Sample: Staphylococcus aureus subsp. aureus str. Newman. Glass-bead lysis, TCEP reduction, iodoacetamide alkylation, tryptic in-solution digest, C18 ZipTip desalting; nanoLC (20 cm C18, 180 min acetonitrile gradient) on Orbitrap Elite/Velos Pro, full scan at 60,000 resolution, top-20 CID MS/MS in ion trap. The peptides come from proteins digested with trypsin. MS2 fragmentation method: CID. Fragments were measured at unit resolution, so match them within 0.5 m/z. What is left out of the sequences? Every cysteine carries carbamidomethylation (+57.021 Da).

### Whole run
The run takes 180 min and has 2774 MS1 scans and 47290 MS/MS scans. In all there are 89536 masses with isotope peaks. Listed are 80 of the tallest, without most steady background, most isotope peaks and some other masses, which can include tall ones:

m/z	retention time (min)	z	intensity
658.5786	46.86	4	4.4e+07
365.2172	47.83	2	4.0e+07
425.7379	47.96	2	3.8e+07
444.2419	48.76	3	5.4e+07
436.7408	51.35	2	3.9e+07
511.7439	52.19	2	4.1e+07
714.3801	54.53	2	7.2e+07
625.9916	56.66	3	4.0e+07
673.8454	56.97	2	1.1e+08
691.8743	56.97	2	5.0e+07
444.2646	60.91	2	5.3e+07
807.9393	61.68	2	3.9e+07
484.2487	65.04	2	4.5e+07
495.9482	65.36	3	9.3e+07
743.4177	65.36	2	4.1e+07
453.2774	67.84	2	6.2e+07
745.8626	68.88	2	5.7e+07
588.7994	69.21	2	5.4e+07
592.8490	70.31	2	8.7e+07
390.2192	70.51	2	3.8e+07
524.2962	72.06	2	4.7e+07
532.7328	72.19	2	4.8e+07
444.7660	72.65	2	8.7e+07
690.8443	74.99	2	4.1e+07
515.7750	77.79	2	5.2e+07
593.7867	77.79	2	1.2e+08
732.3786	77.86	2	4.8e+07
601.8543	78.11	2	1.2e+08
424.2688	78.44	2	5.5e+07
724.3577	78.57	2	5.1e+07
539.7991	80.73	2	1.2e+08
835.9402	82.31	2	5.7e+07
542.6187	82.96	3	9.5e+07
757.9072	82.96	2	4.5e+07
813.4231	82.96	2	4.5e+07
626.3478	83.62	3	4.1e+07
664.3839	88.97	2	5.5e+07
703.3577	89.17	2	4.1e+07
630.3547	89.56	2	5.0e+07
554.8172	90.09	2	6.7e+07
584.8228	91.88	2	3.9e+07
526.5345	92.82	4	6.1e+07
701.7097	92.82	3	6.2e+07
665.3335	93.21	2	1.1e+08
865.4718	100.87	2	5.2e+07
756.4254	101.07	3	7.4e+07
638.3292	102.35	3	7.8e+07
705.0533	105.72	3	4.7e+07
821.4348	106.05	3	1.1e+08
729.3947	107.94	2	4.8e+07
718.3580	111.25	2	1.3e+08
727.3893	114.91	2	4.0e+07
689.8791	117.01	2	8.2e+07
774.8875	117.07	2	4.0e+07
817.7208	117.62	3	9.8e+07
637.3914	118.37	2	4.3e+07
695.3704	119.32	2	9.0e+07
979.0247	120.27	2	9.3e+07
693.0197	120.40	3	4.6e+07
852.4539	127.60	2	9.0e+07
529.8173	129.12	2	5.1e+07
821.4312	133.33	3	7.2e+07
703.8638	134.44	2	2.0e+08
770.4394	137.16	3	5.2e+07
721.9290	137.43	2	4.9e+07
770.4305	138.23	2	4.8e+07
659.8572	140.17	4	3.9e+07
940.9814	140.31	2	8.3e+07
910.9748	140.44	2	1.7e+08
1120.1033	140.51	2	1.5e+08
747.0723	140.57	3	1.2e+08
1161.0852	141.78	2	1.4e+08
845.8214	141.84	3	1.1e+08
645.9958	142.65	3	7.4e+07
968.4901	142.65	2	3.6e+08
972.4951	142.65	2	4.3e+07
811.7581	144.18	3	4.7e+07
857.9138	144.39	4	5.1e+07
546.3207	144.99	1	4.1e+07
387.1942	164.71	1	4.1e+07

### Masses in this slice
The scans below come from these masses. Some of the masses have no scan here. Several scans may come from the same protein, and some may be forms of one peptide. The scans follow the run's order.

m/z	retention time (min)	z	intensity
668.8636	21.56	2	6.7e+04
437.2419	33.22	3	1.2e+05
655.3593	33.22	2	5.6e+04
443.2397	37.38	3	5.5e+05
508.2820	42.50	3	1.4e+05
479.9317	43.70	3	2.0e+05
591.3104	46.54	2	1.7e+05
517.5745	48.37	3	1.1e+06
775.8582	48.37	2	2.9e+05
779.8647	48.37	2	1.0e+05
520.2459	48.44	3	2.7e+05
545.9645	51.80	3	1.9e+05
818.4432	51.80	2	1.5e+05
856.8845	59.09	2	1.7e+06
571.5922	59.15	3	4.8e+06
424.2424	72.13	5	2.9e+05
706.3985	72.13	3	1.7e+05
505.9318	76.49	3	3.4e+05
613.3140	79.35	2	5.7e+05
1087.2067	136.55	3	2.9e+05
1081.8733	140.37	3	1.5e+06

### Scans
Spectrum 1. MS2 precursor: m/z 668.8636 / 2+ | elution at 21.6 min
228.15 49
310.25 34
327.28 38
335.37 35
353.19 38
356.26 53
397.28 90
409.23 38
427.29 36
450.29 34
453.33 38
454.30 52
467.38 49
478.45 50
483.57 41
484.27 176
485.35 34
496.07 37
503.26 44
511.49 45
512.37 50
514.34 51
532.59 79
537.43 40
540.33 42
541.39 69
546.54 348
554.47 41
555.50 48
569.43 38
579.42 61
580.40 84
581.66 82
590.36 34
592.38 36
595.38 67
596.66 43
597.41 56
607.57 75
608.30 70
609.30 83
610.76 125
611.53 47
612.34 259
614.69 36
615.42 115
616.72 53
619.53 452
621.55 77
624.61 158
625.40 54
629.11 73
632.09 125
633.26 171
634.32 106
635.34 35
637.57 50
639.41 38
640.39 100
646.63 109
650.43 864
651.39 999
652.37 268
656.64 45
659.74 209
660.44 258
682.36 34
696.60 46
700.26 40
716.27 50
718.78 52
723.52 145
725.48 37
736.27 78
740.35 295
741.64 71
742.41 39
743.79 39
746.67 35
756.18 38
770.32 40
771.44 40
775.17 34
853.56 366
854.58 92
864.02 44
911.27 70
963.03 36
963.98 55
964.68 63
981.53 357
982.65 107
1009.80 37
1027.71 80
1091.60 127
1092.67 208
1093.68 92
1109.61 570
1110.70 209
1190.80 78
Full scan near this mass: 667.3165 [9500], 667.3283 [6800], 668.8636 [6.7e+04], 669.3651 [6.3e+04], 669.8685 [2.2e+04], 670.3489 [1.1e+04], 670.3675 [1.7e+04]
Rank 1: VKQQLQQSSYK (very strong, 99%)
Protein: Iron uptake regulatory protein (NWMN_1406, A0A0H3KGM3)
Ion assignments:
  228.15 b2
  310.25 y2
  356.26 b3
  397.28 y3
  484.27 y4 or b4
  546.54 y9-H2O^2
  569.43 a5
  579.42 b5-H2O
  580.40 b5-NH3
  597.41 b5
  612.34 y5
  619.53 y10^2
  659.74 precursor-H2O^2
  725.48 b6
  740.35 y6
  853.56 y7 or b7
  981.53 y8
  982.65 y8 isotope
  1027.71 b9
  1091.60 y9-H2O
  1109.61 y9
  1110.70 y9 isotope
  1190.80 b10

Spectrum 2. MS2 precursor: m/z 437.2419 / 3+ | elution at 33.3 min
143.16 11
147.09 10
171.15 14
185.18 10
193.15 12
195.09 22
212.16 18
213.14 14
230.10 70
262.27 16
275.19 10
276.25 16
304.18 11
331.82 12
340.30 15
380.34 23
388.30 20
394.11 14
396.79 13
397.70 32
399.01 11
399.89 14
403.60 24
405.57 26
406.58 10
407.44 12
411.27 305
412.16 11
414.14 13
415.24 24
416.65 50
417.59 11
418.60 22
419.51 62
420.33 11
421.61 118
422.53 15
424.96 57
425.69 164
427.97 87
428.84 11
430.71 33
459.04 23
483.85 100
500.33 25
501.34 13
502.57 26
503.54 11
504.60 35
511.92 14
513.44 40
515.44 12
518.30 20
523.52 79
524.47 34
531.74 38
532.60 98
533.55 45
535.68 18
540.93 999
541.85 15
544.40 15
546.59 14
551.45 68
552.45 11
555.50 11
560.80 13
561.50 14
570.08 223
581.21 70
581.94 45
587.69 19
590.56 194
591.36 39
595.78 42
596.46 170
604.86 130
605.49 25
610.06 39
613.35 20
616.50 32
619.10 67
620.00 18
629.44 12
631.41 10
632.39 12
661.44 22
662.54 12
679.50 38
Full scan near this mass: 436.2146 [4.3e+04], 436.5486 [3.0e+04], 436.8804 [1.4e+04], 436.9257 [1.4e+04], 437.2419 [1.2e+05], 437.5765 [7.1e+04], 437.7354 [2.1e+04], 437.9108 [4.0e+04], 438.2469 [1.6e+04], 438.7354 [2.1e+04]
Rank 1: TQNSSIQYLKK (very strong, 99%)
Protein: DegV domain-containing protein SAV1425 (SAV1425, P67370)
Ion assignments:
  230.10 b2
  483.85 y8^2
  540.93 y9^2
  551.45 y4
  552.45 y4 isotope
  604.86 y10^2
  679.50 y5

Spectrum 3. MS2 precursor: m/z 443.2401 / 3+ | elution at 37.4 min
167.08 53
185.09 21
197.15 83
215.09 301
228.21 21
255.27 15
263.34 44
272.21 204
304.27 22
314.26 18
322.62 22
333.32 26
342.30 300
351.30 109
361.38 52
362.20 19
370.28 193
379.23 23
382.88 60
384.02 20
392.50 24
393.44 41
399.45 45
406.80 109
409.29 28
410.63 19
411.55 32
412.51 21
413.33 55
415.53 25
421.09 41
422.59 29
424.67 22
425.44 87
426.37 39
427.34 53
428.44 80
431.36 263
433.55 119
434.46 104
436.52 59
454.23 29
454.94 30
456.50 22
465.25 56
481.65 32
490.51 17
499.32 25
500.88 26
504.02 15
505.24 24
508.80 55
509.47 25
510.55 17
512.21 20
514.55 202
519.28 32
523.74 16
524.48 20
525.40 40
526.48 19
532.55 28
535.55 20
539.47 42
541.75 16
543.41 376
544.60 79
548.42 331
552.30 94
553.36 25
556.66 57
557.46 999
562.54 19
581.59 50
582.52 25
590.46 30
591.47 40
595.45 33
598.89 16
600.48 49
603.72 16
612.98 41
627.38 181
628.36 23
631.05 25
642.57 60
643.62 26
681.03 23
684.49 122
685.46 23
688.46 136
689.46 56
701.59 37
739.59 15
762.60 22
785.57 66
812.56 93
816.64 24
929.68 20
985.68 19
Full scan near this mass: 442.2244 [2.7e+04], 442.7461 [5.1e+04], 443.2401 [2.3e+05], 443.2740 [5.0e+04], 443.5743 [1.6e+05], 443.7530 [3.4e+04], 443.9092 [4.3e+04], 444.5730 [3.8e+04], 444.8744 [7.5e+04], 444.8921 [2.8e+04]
Rank 1: DVKISWGTFFK (strong, 95%)
Protein: Arsenical pump membrane protein (arsB, A0AB74Q295)
Ion assignments:
  197.15 b2-H2O
  215.09 b2
  272.21 b5^2
  456.50 b4
  543.41 b5
  544.60 b5 isotope
  548.42 y9-H2O^2
  557.46 y9^2
  785.57 y6

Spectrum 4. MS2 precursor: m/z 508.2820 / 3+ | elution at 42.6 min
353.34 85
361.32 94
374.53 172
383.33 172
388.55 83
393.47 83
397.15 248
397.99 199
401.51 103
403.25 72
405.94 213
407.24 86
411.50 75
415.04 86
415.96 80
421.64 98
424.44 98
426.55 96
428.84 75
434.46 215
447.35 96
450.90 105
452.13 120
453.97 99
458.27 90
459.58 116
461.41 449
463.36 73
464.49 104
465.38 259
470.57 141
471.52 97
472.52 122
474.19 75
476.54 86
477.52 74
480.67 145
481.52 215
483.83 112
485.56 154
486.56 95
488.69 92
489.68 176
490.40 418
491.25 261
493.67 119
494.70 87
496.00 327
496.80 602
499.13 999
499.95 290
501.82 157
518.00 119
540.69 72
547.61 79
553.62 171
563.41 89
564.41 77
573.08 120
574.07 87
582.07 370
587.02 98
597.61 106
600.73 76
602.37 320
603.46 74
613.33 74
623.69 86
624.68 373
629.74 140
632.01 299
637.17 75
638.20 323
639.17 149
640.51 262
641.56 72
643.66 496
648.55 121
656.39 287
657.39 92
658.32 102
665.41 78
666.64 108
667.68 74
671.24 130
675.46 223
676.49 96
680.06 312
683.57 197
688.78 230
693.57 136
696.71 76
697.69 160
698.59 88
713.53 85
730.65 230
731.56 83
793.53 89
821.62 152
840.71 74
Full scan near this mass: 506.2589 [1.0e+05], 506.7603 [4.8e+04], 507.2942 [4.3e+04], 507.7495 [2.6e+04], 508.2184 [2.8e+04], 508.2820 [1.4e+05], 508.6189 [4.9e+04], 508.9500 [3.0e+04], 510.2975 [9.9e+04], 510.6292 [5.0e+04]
Rank 1: ERELQHQIQLTK (very strong, 99%)
Protein: Rqc2 homolog RqcH (rqcH, A0A0H3K7Q0)
Ion assignments:
  361.32 y3
  434.46 y7^2
  461.41 b7^2
  518.00 b8^2
  582.07 b9^2
  602.37 y5
  603.46 y5 isotope
  638.20 b10^2
  656.39 b5
  657.39 b5 isotope
  680.06 b11-H2O^2
  697.69 y11^2
  793.53 b6

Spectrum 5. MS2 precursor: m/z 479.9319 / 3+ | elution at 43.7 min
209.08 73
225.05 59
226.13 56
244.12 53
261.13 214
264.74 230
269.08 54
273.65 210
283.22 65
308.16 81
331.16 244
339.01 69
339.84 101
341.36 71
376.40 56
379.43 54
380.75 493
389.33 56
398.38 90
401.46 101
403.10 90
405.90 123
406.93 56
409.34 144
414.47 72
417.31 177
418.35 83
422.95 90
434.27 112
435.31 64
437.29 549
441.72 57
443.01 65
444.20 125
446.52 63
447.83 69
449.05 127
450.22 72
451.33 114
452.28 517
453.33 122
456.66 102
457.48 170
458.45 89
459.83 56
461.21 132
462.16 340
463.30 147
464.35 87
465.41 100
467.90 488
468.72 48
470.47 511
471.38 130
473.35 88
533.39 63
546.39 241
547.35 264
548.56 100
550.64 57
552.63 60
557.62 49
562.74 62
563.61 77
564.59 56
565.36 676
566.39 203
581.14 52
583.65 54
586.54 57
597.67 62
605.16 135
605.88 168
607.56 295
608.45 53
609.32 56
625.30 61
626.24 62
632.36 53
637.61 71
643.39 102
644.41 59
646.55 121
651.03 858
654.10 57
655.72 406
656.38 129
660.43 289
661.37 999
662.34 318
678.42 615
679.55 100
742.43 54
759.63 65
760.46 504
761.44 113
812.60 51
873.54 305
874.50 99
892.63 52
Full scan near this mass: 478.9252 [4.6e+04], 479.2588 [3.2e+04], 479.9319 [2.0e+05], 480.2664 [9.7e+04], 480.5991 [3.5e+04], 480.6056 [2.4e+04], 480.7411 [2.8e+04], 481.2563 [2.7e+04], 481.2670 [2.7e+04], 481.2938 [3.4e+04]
Rank 1: HSNLILVDENRK (very strong, 99%)
Protein: Rqc2 homolog RqcH (rqcH, A0A0H3K7Q0)
Ion assignments:
  225.05 b2
  273.65 y4^2
  339.84 b6^2
  380.75 y6^2
  389.33 b7^2
  417.31 y3
  437.29 y7^2
  452.28 b4
  453.33 b4 isotope
  546.39 y4
  547.35 b5-H2O
  565.36 b5
  566.39 b5 isotope
  607.56 y10^2
  643.39 y5-H2O
  646.55 b11^2
  651.03 y11^2
  660.43 b6-H2O
  661.37 y5
  662.34 y5 isotope
  678.42 b6
  679.55 b6 isotope
  760.46 y6
  761.44 y6 isotope
  873.54 y7
  874.50 y7 isotope
  892.63 b8

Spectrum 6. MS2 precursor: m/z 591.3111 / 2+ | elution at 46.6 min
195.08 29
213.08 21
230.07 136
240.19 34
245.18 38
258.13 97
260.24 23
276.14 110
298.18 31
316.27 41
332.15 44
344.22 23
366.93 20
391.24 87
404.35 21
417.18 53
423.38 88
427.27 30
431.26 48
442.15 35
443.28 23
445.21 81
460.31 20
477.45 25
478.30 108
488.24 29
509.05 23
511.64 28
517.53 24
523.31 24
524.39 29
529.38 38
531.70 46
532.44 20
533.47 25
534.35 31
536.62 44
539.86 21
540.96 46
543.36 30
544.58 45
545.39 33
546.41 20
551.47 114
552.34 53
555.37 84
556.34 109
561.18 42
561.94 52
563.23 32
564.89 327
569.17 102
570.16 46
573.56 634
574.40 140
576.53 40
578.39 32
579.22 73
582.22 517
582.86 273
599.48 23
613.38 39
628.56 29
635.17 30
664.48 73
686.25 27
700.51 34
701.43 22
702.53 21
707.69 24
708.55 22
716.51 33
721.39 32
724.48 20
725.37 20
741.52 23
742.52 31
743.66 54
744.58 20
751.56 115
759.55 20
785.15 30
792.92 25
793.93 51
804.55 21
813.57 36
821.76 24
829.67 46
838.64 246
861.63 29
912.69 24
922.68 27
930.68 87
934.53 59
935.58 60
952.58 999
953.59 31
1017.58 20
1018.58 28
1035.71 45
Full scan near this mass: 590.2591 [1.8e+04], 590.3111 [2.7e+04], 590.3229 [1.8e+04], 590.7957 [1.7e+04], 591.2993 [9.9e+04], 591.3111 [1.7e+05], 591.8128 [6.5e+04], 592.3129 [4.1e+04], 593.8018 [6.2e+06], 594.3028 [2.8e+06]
Compared with scan 2, this peptide measures about 128.10 Da lighter. The peaks in common include scan 2's b2. Moved by the same mass: scan 2's y4 to 423.38 (y3 here), y5 to 551.47 (y4 here).
Rank 1: TQNSSIQYLK (very strong, 99%)
Protein: DegV domain-containing protein SAV1425 (SAV1425, P67370)
Ion assignments:
  230.07 b2
  260.24 y2
  316.27 a3
  344.22 b3
  423.38 y3
  431.26 b4
  534.35 y4-NH3
  551.47 y4
  552.34 y4 isotope
  582.22 precursor-H2O^2
  613.38 b6-H2O
  664.48 y5
  741.52 b7-H2O
  742.52 b7-NH3
  751.56 y6
  759.55 b7
  838.64 y7
  935.58 y8-NH3
  952.58 y8
  953.59 y8 isotope
  1017.58 b9-H2O
  1018.58 b9-NH3
  1035.71 b9

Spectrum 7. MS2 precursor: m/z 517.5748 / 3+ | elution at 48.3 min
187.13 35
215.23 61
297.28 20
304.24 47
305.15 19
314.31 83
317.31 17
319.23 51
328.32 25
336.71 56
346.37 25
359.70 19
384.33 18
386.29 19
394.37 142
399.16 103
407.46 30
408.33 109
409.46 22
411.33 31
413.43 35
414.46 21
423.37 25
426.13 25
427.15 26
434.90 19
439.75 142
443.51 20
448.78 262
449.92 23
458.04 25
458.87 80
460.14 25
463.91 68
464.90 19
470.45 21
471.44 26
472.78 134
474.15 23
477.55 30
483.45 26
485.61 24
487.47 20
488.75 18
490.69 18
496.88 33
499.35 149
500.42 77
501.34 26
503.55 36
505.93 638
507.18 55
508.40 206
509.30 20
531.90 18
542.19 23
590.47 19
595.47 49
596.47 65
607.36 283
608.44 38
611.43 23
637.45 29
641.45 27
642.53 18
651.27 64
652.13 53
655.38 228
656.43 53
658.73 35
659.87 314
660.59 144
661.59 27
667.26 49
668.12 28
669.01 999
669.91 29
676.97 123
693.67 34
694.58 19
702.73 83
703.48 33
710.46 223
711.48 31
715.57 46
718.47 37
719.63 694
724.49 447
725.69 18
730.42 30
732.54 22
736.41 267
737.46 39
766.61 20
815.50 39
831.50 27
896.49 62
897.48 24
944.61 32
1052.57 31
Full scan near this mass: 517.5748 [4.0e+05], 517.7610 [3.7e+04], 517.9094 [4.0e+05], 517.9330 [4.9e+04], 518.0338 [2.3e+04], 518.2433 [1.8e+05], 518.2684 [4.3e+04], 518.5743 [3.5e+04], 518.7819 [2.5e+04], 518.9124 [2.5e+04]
Rank 1: LTFHGVCETCQAK (very strong, 99%)
Protein: Iron uptake regulatory protein (NWMN_1406, A0A0H3KGM3)
Ion assignments:
  215.23 b2
  346.37 y3
  399.16 b7-H2O^2
  408.33 b7^2
  439.75 y7-H2O^2
  448.78 y7^2
  472.78 b8^2
  499.35 b4
  607.36 y5
  608.44 y5 isotope
  637.45 b6-H2O
  655.38 b6
  656.43 b6 isotope
  659.87 y11-H2O^2
  669.01 y11^2
  702.73 b12^2
  710.46 y12-H2O^2
  719.63 y12^2
  736.41 y6
  737.46 y6 isotope
  815.50 b7
  896.49 y7
  897.48 y7 isotope
  944.61 b8
  1052.57 y9

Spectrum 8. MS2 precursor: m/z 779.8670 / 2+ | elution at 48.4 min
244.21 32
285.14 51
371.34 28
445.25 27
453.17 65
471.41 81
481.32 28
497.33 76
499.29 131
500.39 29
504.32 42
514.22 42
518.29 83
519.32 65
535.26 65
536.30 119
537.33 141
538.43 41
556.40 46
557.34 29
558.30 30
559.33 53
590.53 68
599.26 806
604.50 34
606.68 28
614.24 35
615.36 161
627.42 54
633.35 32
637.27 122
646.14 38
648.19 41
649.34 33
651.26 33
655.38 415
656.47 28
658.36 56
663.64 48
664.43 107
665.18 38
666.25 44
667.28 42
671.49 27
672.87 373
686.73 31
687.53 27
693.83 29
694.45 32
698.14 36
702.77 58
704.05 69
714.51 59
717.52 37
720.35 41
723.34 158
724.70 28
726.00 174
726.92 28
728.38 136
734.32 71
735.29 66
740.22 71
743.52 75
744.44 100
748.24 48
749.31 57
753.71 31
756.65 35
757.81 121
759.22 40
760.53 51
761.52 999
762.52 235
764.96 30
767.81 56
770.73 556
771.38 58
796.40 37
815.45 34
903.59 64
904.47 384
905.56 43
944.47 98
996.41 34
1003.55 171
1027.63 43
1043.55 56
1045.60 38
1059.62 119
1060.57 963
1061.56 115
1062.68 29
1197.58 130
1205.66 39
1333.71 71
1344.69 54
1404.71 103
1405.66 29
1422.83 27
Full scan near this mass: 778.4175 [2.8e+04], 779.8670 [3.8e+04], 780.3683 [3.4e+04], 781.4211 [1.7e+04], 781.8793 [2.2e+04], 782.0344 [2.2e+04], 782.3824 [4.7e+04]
Relative to scan 7, the neutral mass is about 8.02 Da heavier. The peaks in common include that scan's b4, b6, b7 and b8. Shifted by that mass, divided by the ion's charge: scan 7's y5 to 615.36, y6 to 744.44, y7 to 904.47, y9 to 1060.57, y11^2 to 672.87.
Rank 1: LTFHGVCETCQAK(+8.01) (very strong, 99%)
Protein: Iron uptake regulatory protein (NWMN_1406, A0A0H3KGM3)
Ion assignments:
  471.41 a4
  481.32 b4-H2O
  497.33 y4-NH3
  499.29 b4
  500.39 b4 isotope
  556.40 b5
  599.26 y10^2
  615.36 y5
  627.42 a6
  637.27 b6-H2O
  655.38 b6
  656.47 b6 isotope
  672.87 y11^2
  723.34 y12^2
  744.44 y6
  770.73 precursor-H2O^2
  815.45 b7
  904.47 y7
  905.56 y7 isotope
  944.47 b8
  1003.55 y8
  1027.63 b9-H2O
  1043.55 y9-NH3
  1045.60 b9
  1060.57 y9
  1061.56 y9 isotope
  1197.58 y10
  1205.66 b10
  1333.71 b11
  1344.69 y11
  1404.71 b12
  1405.66 b12 isotope

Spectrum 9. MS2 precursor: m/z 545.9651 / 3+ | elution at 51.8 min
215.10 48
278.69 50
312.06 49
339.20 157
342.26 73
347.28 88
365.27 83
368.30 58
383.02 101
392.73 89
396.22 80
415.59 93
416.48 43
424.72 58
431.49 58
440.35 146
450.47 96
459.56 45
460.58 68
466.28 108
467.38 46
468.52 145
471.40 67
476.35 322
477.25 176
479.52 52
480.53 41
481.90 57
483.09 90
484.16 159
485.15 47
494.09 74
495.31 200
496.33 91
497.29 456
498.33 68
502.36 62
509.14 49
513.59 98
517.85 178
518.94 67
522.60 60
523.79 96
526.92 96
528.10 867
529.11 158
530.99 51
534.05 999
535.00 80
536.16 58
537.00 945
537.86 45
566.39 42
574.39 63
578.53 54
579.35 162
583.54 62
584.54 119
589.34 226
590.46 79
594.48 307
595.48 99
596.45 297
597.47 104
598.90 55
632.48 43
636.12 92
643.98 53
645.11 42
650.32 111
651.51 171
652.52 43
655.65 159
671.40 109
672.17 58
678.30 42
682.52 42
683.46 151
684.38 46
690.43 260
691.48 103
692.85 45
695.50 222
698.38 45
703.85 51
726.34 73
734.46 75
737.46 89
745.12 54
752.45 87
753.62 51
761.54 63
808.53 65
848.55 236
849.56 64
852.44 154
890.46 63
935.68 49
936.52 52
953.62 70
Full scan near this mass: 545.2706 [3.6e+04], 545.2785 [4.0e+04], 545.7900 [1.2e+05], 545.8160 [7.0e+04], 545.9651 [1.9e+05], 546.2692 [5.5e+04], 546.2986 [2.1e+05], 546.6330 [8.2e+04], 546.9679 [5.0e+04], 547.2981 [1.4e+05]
Rank 1: TKQIIVTDSTSDLSK (very strong, 99%)
Protein: DegV domain-containing protein SAV1425 (SAV1425, P67370)
Ion assignments:
  347.28 y3
  392.73 b7^2
  450.47 b8^2
  471.40 b4
  526.92 y10^2
  584.54 b5
  650.32 y6
  683.46 b6
  684.38 b6 isotope
  737.46 y7
  852.44 y8
  953.62 y9

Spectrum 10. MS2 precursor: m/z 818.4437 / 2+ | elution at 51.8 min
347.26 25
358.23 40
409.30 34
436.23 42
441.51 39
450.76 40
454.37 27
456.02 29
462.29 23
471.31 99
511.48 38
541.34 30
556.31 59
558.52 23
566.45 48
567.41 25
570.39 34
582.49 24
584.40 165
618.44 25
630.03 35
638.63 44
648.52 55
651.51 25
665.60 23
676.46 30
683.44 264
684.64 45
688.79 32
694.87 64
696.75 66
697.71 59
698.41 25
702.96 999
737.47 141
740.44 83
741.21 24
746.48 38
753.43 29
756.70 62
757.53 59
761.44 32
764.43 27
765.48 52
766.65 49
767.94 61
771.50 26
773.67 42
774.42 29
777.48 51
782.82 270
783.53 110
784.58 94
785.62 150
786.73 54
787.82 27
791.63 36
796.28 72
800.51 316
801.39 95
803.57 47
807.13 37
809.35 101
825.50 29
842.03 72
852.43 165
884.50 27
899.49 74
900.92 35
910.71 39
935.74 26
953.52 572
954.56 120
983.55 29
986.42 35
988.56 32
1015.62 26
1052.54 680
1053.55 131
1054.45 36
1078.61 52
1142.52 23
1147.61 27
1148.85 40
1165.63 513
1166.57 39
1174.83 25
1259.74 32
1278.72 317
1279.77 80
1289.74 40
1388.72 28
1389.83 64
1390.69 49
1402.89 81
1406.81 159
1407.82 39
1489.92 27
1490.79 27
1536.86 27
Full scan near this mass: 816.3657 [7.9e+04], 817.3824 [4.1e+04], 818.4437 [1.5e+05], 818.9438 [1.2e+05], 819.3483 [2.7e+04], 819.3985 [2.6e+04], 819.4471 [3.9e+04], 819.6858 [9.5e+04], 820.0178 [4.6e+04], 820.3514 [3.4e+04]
The same neutral mass as scan 9, at another charge and at about the same time. Recurring here: scan 9's b4, b5, b6, y3, y7, y8 and y9.
Rank 1: TKQIIVTDSTSDLSK (very strong, 99%)
Protein: DegV domain-containing protein SAV1425 (SAV1425, P67370)
Ion assignments:
  347.26 y3
  358.23 b3
  454.37 b4-NH3
  462.29 y4
  471.31 b4
  566.45 b5-H2O
  584.40 b5
  683.44 b6
  737.47 y7
  809.35 precursor-H2O^2
  852.43 y8
  899.49 b8
  953.52 y9
  954.56 y9 isotope
  1052.54 y10
  1053.55 y10 isotope
  1147.61 y11-H2O
  1165.63 y11
  1166.57 y11 isotope
  1278.72 y12
  1279.77 y12 isotope
  1289.74 b12
  1388.72 y13-H2O
  1389.83 y13-NH3
  1390.69 y13-NH3 isotope
  1402.89 b13
  1406.81 y13
  1407.82 y13 isotope
  1489.92 b14
  1490.79 b14 isotope

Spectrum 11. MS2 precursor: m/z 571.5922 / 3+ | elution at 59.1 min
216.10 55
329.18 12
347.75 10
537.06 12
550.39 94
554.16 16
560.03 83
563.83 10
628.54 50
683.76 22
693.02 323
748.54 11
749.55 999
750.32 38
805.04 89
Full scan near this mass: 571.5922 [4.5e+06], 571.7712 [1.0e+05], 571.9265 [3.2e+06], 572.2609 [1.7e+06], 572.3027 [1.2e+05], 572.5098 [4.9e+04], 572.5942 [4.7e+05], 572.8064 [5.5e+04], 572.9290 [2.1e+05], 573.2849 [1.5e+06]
Rank 1: SQIEETESDFDREK (strong, 90%)
Protein: Chaperonin GroEL (groEL, A6QIM7)
Ion assignments:
  216.10 b2
  329.18 b3
  628.54 y10^2
  683.76 y11-H2O^2
  693.02 y11^2
  749.55 y12^2

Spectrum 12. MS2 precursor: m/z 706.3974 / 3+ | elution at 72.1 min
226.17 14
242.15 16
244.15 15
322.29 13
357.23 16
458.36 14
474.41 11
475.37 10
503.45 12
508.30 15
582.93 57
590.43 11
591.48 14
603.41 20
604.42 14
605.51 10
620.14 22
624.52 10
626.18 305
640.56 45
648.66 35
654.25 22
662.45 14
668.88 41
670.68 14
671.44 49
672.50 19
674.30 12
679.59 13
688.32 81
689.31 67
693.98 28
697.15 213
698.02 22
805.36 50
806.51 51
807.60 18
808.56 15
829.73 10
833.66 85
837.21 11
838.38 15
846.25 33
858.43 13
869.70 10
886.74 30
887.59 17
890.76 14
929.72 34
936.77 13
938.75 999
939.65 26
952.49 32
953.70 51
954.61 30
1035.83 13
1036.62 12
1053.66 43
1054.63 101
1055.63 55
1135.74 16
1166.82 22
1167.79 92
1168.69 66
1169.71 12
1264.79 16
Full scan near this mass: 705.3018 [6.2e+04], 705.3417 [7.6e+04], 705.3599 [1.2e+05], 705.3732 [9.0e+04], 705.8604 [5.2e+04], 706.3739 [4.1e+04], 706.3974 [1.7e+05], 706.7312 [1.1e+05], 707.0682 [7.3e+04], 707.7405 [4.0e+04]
Rank 1: IKPIGTLDDGRLELVHNAR (very strong, 99%)
Protein: DegV domain-containing protein SAV1425 (SAV1425, P67370)
Ion assignments:
  582.93 y10^2
  626.18 y17^3
  668.88 y18^3
  833.66 y15^2
  929.72 y17-H2O^2
  938.75 y17^2
  953.70 b9
  954.61 b9 isotope
  1166.82 b11

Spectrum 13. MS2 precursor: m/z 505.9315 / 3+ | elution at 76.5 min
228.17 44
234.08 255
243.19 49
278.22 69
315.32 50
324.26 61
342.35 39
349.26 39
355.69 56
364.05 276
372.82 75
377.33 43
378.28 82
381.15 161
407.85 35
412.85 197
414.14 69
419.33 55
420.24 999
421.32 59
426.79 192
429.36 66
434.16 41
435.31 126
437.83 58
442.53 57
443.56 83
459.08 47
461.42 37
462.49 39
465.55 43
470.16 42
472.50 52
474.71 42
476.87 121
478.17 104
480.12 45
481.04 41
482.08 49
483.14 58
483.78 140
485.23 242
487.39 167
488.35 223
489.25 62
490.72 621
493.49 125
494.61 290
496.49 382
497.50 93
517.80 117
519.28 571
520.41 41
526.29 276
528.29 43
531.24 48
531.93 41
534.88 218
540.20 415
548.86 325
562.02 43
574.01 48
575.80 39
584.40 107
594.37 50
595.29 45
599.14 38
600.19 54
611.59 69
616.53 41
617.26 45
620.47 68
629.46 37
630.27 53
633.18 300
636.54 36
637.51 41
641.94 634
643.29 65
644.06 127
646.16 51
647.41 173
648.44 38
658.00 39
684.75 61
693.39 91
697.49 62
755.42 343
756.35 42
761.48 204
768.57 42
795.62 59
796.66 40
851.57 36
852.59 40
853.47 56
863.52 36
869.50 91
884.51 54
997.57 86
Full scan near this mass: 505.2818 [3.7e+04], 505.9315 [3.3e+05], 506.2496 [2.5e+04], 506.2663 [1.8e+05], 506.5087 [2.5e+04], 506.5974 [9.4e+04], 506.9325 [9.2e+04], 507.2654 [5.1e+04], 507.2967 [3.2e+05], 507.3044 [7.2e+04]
Rank 1: LYHDLLNQVADSK (very strong, 99%)
Protein: Uncharacterized protein (NWMN_2434, A0A0H3KAH3)
Ion assignments:
  234.08 y2
  349.26 y3
  378.28 b6^2
  381.15 y7^2
  420.24 y4
  421.32 y4 isotope
  435.31 b7^2
  494.61 y9^2
  519.28 y5
  520.41 y5 isotope
  548.86 b9^2
  584.40 b10^2
  641.94 b11^2
  647.41 y6
  648.44 y6 isotope
  755.42 b6
  756.35 b6 isotope
  761.48 y7
  869.50 b7
  997.57 b8

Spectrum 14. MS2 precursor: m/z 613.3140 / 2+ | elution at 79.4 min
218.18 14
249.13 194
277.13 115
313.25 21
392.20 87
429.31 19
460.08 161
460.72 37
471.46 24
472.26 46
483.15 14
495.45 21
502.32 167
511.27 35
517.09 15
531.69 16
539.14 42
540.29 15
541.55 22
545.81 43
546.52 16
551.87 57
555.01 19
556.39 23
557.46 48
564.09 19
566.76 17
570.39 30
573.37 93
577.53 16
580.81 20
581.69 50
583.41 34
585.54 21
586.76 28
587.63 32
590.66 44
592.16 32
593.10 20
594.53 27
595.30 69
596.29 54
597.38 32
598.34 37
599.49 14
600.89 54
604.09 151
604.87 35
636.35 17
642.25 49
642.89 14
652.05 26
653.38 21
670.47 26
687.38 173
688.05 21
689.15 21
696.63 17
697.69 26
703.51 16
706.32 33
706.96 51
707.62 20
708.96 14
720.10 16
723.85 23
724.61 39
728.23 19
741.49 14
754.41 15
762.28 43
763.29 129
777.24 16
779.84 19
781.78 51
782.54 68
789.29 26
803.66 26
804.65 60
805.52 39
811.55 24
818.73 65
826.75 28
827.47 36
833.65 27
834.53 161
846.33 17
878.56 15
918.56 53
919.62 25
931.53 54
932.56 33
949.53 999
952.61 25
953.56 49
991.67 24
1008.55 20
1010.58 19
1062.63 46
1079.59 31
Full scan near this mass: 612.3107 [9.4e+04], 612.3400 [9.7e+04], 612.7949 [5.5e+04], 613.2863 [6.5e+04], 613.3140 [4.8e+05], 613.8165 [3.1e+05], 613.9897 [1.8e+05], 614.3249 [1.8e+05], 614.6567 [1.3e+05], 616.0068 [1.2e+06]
Rank 1: YIDFNAGNIAK (very strong, 99%)
Protein: Rqc2 homolog RqcH (rqcH, A0A0H3K7Q0)
Ion assignments:
  249.13 a2
  277.13 b2
  313.25 y3-H2O
  392.20 b3
  502.32 y5
  511.27 a4
  573.37 y6
  604.09 precursor-H2O^2
  653.38 b5
  687.38 y7
  706.32 b6-H2O
  763.29 b7-H2O
  834.53 y8
  931.53 y9-H2O
  949.53 y9
  1062.63 y10
  1079.59 b10

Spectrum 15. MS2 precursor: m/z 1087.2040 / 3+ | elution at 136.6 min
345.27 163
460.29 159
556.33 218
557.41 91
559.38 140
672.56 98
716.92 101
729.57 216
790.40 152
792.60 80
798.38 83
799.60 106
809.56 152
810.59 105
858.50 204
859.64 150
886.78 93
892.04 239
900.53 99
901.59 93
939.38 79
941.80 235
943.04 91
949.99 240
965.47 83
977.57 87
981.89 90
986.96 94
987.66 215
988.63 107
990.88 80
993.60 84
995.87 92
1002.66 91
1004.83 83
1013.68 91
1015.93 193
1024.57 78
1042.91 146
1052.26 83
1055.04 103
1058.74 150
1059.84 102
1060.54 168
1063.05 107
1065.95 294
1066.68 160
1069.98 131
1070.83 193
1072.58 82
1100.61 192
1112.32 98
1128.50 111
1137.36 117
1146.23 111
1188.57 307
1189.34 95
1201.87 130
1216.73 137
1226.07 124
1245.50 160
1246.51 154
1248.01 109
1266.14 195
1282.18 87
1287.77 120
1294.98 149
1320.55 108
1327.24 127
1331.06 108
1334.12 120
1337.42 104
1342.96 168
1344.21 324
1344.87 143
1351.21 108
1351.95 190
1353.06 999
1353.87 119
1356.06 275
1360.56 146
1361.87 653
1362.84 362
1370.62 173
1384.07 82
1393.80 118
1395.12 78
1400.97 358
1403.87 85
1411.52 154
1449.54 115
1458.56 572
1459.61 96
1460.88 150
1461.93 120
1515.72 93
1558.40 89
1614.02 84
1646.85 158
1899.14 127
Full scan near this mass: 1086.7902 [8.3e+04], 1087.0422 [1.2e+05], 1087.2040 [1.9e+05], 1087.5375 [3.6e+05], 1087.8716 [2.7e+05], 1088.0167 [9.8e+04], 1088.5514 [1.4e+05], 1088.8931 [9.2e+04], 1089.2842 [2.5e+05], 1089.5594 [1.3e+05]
Rank 1: LKNAEPGVGFNAATNEWVNM(+15.99)LEEGIVDPTK (very strong, 99%)
Protein: Chaperonin GroEL (groEL, A6QIM7)
Ion assignments:
  345.27 y3
  460.29 y4
  556.33 b5
  557.41 b5 isotope
  559.38 y5
  672.56 y6
  729.57 y7
  809.56 b8
  858.50 y8
  900.53 b17^2
  949.99 b18^2
  987.66 y9
  988.63 y9 isotope
  1013.68 b10
  1100.61 y10
  1137.36 b21^2
  1188.57 y21-H2O^2
  1201.87 b22^2
  1226.07 y22^2
  1266.14 b23^2
  1351.21 b25^2
  1353.06 y25^2
  1361.87 y12
  1362.84 y12 isotope
  1370.62 b14
  1400.97 b26^2
  1458.56 b27^2
  1460.88 y13
  1461.93 y13 isotope
  1614.02 b16
  1646.85 y14
  1899.14 b18

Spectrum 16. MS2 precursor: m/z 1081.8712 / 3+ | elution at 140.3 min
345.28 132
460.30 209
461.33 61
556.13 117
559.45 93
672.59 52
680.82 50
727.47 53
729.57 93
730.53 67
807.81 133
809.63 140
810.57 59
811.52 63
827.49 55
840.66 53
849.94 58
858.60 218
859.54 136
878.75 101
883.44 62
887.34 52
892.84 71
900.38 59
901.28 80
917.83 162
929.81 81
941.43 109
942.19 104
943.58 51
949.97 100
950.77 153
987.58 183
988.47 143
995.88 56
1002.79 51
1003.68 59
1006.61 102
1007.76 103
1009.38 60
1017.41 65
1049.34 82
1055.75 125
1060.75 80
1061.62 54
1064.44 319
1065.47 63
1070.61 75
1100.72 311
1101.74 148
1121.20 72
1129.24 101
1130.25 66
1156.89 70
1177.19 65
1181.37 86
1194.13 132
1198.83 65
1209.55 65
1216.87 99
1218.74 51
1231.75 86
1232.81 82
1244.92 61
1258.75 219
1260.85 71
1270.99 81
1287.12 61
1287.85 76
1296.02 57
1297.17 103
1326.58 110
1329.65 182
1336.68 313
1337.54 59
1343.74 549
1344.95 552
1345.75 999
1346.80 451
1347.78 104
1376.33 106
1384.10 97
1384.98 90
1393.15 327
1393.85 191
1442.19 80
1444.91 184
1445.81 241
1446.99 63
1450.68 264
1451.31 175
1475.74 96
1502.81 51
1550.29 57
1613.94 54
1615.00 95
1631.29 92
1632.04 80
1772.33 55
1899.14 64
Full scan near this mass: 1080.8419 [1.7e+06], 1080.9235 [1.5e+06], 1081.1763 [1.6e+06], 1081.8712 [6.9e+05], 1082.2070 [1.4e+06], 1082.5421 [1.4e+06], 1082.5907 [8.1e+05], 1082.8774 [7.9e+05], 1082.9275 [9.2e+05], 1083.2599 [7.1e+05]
Relative to scan 15, this peptide measures about 16.00 Da lighter. The peaks in common include that scan's y3, y4, y5, y6, y7, y8, y9 and y10. Shifted by that mass, divided by the ion's charge: that scan's b21^2 to 1129.24, b26^2 to 1393.15, b27^2 to 1450.68, y12 to 1345.75, y13 to 1444.91.
Rank 1: LKNAEPGVGFNAATNEWVNMLEEGIVDPTK (very strong, 99%)
Protein: Chaperonin GroEL (groEL, A6QIM7)
Ion assignments:
  345.28 y3
  460.30 y4
  461.33 y4 isotope
  559.45 y5
  672.59 y6
  729.57 y7
  807.81 b16^2
  809.63 b8
  810.57 b8 isotope
  840.66 y8-H2O
  858.60 y8
  859.54 y8 isotope
  949.97 b18^2
  987.58 y9
  988.47 y9 isotope
  1100.72 y10
  1101.74 y10 isotope
  1129.24 b21^2
  1198.83 b12
  1231.75 y11
  1232.81 y11 isotope
  1344.95 y25^2
  1345.75 y12
  1346.80 y12 isotope
  1393.15 b26^2
  1444.91 y13
  1450.68 b27^2
  1899.14 b18

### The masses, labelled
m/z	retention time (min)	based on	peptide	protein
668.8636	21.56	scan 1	VKQQLQQSSYK	Iron uptake regulatory protein (A0A0H3KGM3)
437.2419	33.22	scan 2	TQNSSIQYLKK	SAV1425
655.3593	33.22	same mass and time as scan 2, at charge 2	TQNSSIQYLKK	SAV1425
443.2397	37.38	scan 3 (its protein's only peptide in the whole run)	DVKISWGTFFK	arsB (rests on one peptide)
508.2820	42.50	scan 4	ERELQHQIQLTK	rqcH
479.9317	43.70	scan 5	HSNLILVDENRK	rqcH
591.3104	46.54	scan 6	TQNSSIQYLK	SAV1425
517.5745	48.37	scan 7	LTFHGVCETCQAK	Iron uptake regulatory protein (A0A0H3KGM3)
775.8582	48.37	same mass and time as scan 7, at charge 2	LTFHGVCETCQAK	Iron uptake regulatory protein (A0A0H3KGM3)
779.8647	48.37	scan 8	LTFHGVCETCQAK(+8.01)	Iron uptake regulatory protein (A0A0H3KGM3)
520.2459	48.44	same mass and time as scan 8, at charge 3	LTFHGVCETCQAK(+8.01)	Iron uptake regulatory protein (A0A0H3KGM3)
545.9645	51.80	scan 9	TKQIIVTDSTSDLSK	SAV1425
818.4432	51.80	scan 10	TKQIIVTDSTSDLSK	SAV1425
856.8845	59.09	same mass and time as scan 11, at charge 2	SQIEETESDFDREK	groEL
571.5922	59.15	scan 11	SQIEETESDFDREK	groEL
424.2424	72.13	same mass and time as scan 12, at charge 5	IKPIGTLDDGRLELVHNAR	SAV1425
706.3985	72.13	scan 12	IKPIGTLDDGRLELVHNAR	SAV1425
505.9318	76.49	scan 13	LYHDLLNQVADSK	Uncharacterized protein (A0A0H3KAH3)
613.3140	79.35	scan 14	YIDFNAGNIAK	rqcH
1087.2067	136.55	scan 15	LKNAEPGVGFNAATNEWVNM(+15.99)LEEGIVDPTK	groEL
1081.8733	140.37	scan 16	LKNAEPGVGFNAATNEWVNMLEEGIVDPTK	groEL

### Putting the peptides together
- Scans 1, 7 and 8: 2 peptides of Iron uptake regulatory protein (NWMN_1406, A0A0H3KGM3). These scans cover residues 8-18 and 134-146 of its 149 residues.
- Scans 2, 6, 9, 10 and 12: 4 peptides of DegV domain-containing protein SAV1425 (SAV1425, P67370). These scans cover residues 2-16 and 184-213 of its 279 residues.
- Scans 4, 5 and 14: 3 peptides of Rqc2 homolog RqcH (rqcH, A0A0H3K7Q0). These scans cover residues 125-136, 182-192 and 384-395 of its 565 residues.
- Scans 11, 15 and 16: 2 peptides of Chaperonin GroEL (groEL, A6QIM7). These scans cover residues 349-362 and 466-495 of its 538 residues.